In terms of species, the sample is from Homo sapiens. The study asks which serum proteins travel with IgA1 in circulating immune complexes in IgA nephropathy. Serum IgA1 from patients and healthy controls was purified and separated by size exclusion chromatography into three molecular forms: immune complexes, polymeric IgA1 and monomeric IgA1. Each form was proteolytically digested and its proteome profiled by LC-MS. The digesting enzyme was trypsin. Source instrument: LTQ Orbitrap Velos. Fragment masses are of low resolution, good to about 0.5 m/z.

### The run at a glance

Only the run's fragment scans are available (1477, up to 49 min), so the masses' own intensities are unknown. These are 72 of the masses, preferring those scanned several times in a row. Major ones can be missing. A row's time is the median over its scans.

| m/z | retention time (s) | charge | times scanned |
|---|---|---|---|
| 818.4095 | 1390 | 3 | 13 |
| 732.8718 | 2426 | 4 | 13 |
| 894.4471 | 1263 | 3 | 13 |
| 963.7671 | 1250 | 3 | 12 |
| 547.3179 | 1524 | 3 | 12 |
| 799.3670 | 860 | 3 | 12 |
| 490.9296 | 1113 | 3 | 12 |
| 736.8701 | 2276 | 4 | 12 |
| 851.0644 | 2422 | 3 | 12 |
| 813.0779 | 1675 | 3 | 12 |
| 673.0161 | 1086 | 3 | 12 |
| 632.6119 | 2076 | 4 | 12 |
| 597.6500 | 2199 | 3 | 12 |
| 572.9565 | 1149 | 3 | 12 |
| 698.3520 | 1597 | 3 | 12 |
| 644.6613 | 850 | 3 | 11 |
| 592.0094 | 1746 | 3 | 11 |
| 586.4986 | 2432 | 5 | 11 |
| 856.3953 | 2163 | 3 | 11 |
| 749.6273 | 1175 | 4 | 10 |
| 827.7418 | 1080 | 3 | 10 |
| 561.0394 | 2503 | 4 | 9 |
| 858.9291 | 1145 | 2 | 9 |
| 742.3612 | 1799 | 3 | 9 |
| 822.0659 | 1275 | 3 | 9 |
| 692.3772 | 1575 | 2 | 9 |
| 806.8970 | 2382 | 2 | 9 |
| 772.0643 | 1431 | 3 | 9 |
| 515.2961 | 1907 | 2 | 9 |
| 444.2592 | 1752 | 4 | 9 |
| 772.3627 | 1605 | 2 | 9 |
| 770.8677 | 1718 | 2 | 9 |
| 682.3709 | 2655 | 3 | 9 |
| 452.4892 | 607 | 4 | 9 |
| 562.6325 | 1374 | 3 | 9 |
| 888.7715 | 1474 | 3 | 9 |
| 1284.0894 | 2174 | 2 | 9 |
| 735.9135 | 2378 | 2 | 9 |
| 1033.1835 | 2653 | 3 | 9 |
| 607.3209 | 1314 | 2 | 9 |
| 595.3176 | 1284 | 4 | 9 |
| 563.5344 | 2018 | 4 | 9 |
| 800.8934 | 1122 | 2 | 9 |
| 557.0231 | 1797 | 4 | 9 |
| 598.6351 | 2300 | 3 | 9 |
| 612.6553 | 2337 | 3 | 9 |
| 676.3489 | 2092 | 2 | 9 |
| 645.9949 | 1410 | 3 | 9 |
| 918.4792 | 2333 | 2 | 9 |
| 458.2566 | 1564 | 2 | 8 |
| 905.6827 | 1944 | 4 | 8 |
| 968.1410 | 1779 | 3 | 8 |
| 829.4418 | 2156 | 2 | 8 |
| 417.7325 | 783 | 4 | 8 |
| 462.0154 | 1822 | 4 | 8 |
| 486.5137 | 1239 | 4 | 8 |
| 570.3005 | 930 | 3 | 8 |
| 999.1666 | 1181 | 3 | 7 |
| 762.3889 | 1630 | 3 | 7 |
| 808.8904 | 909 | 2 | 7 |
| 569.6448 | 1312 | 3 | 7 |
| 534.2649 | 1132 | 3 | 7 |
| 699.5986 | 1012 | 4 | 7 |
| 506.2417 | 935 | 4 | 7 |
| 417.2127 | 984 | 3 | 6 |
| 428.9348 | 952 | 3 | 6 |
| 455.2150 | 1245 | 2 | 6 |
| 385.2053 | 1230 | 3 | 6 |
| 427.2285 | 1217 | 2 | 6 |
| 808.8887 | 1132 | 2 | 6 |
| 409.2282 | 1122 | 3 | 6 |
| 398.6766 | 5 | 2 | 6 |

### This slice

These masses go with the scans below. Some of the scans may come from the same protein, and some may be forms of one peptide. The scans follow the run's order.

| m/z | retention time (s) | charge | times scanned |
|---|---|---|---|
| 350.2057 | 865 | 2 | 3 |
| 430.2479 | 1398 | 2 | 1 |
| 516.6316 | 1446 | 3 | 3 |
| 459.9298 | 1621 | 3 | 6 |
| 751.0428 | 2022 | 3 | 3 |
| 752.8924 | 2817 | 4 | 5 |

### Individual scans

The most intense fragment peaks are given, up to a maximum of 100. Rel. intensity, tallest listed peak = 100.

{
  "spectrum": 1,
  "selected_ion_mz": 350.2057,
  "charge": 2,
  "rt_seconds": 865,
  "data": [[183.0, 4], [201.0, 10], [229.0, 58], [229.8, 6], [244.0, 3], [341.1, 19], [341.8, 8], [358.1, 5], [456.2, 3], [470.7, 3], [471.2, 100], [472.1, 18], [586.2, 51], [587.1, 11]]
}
Peptide: IGGDLPK
Probability: 50%
Also possible: LSASPPK (prob. 5%)
Fragment ions (top candidate): 244.0 (y2) | 341.1 (parent-H2O^2) | 456.2 (b5) | 586.2 (y6) | 587.1 (y6 13C)

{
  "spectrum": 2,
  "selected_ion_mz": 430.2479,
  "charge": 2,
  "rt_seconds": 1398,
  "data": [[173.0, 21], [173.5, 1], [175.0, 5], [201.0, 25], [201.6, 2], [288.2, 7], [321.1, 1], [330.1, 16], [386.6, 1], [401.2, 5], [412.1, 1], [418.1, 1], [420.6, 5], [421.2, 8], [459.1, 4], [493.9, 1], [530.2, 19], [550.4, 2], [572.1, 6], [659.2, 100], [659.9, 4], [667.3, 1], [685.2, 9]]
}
Peptide: EELSLLR
Probability: 65%
Protein: Coiled-coil domain-containing protein 141 (CCDC141, Q6ZP82) (or a close relative), if the peptide is right
Fragment ions: 175.0 (y1) | 288.2 (y2) | 401.2 (y3) | 421.2 (parent-H2O^2) | 459.1 (b4) | 572.1 (b5) | 685.2 (b6)

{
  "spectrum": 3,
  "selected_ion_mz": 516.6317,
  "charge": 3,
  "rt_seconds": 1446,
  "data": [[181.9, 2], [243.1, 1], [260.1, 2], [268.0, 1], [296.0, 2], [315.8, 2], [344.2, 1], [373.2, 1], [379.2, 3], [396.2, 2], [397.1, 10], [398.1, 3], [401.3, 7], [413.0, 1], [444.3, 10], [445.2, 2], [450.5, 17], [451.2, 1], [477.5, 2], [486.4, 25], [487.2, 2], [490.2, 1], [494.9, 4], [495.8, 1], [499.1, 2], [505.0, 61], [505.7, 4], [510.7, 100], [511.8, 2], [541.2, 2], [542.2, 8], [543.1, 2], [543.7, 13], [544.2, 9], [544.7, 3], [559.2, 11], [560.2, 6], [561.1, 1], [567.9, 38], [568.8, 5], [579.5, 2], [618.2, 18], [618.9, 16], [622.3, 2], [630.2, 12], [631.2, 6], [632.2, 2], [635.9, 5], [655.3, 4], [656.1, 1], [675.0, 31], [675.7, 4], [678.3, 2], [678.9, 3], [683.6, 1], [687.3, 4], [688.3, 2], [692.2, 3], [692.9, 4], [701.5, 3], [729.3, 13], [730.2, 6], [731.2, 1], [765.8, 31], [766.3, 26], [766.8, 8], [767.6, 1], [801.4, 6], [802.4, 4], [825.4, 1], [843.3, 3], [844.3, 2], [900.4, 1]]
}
Peptide: YTVPVMRAAWLIK
Probability: 98%
Protein: Mediator of RNA polymerase II transcription subunit 12 (MED12, Q93074)
Fragment ions: 486.4 (b9-H2O^2 or y8-NH3^2) | 494.9 (y8^2) | 510.7 (parent-H2O^3) | 542.2 (b5-H2O or y4-NH3) | 544.2 (y9^2) | 559.2 (y4) | 630.2 (y5) | 631.2 (y5 13C)

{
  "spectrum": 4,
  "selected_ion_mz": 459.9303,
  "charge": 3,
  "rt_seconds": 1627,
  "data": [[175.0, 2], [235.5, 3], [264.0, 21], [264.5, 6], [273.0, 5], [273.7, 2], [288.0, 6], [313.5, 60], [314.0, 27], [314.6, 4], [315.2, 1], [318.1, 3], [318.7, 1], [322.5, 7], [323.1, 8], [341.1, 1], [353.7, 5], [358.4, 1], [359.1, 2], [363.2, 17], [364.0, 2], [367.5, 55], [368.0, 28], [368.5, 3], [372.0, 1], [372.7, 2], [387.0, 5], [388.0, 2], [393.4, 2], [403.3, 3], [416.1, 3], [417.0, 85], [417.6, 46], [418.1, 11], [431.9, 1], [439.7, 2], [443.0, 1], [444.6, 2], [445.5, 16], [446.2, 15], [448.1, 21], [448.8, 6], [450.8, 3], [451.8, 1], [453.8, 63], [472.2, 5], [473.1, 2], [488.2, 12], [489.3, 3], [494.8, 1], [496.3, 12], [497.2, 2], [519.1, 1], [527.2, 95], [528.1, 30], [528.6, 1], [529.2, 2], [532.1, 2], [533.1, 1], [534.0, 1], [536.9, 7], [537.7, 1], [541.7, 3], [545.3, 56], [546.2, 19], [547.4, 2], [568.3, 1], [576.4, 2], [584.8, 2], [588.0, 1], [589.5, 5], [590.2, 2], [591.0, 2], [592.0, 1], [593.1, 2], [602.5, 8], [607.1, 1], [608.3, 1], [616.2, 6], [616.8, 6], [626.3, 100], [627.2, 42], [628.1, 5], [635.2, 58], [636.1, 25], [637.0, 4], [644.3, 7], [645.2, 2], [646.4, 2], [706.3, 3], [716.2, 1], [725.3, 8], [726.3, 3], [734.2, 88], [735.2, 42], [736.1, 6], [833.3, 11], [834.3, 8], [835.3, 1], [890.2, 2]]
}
Peptide: LLLFSSATDAAIR
Probability: 55%
Protein: Transducin beta-like protein 3 (TBL3, Q12788), if the peptide is right
Fragment ions: 417.0 (b8^2) | 446.2 (y9^2) | 453.8 (parent-H2O^3) | 545.3 (y5) | 546.2 (y5 13C) | 576.4 (y11^2) | 602.5 (b12^2) | 833.3 (b8)

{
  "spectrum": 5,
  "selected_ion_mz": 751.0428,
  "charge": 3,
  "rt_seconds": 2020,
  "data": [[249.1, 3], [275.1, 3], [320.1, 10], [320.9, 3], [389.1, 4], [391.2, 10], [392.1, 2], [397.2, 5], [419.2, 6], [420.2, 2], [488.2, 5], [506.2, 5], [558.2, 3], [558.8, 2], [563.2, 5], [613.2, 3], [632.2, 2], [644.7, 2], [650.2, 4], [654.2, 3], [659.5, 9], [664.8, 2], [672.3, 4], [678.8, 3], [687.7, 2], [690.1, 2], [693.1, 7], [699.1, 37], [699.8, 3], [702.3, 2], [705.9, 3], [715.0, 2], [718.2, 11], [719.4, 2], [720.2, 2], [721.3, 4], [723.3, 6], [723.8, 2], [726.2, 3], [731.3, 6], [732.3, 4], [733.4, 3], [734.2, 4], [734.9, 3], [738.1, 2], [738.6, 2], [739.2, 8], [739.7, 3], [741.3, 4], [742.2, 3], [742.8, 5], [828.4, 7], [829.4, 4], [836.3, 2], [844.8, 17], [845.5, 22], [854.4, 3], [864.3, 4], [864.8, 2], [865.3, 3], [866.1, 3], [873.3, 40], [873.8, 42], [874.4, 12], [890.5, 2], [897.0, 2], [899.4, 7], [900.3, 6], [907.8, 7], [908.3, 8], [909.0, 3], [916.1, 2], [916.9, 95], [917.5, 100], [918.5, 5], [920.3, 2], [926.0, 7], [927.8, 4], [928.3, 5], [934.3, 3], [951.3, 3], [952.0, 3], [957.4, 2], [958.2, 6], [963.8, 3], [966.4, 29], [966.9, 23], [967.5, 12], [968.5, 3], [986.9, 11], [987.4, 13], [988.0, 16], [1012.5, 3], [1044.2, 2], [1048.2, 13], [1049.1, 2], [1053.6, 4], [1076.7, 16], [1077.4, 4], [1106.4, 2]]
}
Peptide: VGYVSGWGQSDNFKLTDHLK
Probability: 99%
Protein: Haptoglobin-related protein (HPR, P00739)
Fragment ions: 320.1 (b3) | 391.2 (a4) | 397.2 (y3) | 419.2 (b4) | 420.2 (b4 13C) | 506.2 (b5) | 563.2 (b6) | 613.2 (y5) | 659.5 (y11^2) | 699.1 (y18^3 or b13^2) | 718.2 (y19^3) | 844.8 (y14^2) | 873.8 (y15^2) | 916.9 (y16^2) | 966.4 (y17^2) | 987.4 (b18-H2O^2) | 1048.2 (y18^2) | 1076.7 (y19^2)

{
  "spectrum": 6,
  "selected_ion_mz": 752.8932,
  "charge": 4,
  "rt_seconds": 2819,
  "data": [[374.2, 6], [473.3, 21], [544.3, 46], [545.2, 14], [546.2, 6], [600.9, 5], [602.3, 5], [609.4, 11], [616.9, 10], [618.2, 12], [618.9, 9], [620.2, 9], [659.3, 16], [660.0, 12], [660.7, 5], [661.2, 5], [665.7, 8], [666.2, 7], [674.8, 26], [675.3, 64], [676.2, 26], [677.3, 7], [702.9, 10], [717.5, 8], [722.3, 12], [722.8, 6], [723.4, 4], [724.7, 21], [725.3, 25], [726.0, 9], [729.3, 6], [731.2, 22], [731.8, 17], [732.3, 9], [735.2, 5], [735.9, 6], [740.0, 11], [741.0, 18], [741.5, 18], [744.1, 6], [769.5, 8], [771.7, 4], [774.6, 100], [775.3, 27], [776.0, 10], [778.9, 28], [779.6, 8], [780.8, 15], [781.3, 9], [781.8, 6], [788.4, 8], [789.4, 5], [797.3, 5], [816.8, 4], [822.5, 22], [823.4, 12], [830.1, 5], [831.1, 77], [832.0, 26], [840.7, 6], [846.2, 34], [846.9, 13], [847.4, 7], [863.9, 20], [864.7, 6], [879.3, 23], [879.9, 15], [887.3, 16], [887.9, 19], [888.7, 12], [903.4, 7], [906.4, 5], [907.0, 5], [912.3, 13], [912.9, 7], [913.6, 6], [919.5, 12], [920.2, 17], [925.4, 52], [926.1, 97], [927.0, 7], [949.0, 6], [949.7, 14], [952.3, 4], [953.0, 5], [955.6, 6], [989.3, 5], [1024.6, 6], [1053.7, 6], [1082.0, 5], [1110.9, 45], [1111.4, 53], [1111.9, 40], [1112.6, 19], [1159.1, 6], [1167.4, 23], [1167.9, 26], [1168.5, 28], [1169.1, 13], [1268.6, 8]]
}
Peptide: RFEIEYQGDPELQPIRSYEIASLVR
Probability: 85%
Protein: Sphingomyelin phosphodiesterase 4 (SMPD4, Q9NXE4)
Fragment ions: 675.3 (b5) | 676.2 (b5 13C) | 702.9 (y12^2) | 724.7 (y19^3) | 769.5 (y7-H2O) | 846.2 (b21^3) | 887.9 (y15^2) | 1111.4 (b18^2) | 1167.9 (y20^2)

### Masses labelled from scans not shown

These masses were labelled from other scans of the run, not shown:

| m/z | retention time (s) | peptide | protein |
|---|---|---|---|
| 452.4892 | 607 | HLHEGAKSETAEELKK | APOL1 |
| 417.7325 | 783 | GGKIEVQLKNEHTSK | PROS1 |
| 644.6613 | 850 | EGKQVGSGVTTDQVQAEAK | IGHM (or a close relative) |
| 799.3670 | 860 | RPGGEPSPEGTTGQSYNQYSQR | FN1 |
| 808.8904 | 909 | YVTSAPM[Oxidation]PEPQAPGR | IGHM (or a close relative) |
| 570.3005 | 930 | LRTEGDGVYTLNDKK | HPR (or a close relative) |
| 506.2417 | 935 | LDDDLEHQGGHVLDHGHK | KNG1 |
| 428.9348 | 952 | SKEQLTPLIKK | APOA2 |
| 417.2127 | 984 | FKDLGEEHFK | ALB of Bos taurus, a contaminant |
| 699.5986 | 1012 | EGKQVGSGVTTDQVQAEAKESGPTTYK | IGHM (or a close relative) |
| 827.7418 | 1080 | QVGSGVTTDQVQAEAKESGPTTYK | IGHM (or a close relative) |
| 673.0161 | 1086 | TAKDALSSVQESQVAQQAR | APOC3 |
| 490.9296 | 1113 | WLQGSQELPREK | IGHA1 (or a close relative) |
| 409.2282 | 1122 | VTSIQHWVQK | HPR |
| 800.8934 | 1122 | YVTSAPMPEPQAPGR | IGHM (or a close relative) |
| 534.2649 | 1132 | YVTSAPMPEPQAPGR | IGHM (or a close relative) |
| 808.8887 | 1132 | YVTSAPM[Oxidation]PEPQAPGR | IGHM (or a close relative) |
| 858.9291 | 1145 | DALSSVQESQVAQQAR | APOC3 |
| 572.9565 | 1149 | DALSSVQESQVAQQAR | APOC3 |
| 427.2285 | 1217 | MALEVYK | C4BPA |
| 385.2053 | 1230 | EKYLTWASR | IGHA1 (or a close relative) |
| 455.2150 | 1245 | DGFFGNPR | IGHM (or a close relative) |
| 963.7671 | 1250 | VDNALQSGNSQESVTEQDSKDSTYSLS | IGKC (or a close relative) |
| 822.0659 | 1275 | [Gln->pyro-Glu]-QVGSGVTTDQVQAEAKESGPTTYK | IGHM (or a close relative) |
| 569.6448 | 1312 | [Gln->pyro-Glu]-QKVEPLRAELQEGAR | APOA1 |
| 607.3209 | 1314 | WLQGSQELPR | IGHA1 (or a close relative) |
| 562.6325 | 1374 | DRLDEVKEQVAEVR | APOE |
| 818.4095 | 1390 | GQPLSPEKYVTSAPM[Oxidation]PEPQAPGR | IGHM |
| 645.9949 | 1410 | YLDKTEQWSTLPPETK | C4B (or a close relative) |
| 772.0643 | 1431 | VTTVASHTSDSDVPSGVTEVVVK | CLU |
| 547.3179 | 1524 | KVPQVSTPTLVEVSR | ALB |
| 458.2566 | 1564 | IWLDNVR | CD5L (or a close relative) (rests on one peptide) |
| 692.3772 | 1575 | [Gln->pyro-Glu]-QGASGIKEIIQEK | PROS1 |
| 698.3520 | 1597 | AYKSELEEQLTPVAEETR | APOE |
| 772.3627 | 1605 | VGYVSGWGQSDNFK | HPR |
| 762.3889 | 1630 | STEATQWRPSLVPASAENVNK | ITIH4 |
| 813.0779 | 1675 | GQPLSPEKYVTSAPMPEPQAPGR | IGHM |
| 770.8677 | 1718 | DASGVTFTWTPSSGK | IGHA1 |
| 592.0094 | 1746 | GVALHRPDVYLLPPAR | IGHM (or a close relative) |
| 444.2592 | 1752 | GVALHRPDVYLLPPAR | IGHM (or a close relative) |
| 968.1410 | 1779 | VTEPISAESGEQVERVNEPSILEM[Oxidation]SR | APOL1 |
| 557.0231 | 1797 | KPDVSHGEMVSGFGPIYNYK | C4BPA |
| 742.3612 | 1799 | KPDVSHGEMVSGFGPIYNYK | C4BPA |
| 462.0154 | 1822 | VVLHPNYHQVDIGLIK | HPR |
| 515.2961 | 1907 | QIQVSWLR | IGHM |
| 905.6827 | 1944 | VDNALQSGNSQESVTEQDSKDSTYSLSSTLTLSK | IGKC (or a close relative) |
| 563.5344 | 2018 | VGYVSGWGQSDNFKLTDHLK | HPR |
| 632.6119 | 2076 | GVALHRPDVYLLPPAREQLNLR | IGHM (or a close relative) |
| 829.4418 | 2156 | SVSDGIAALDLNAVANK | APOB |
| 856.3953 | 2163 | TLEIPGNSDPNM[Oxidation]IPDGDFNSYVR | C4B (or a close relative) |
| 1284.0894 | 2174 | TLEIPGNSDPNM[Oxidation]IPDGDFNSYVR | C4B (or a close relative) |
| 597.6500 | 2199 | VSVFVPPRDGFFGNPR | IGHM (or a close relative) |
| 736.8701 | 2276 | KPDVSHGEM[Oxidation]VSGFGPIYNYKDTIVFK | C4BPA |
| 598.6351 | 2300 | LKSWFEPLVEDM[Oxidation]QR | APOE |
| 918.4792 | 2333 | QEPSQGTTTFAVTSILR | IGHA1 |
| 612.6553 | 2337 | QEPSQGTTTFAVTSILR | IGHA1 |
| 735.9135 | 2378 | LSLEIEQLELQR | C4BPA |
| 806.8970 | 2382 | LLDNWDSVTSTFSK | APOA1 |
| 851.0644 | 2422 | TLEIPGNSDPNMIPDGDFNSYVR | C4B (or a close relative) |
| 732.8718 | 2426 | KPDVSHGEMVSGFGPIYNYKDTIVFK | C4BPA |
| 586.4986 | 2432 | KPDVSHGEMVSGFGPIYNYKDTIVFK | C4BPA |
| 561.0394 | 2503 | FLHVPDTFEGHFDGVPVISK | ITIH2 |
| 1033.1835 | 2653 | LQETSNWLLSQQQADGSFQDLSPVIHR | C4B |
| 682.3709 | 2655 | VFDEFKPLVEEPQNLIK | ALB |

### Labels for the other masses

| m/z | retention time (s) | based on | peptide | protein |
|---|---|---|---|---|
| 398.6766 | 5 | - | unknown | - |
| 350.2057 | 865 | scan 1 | IGGDLPK (only a guess) | - |
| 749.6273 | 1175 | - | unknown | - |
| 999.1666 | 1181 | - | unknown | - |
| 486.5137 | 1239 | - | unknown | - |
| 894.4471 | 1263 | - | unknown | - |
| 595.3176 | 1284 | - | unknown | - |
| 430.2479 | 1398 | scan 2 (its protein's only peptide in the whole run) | EELSLLR (uncertain) | CCDC141 (or a close relative), if the peptide is right (rests on one peptide) |
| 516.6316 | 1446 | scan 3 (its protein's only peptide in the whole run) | YTVPVMRAAWLIK | MED12 (rests on one peptide) |
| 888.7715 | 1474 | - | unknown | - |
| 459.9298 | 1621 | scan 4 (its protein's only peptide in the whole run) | LLLFSSATDAAIR (uncertain) | TBL3, if the peptide is right (rests on one peptide) |
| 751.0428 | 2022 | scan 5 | VGYVSGWGQSDNFKLTDHLK | HPR |
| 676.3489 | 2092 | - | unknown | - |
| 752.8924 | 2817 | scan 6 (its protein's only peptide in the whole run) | RFEIEYQGDPELQPIRSYEIASLVR | SMPD4 (rests on one peptide) |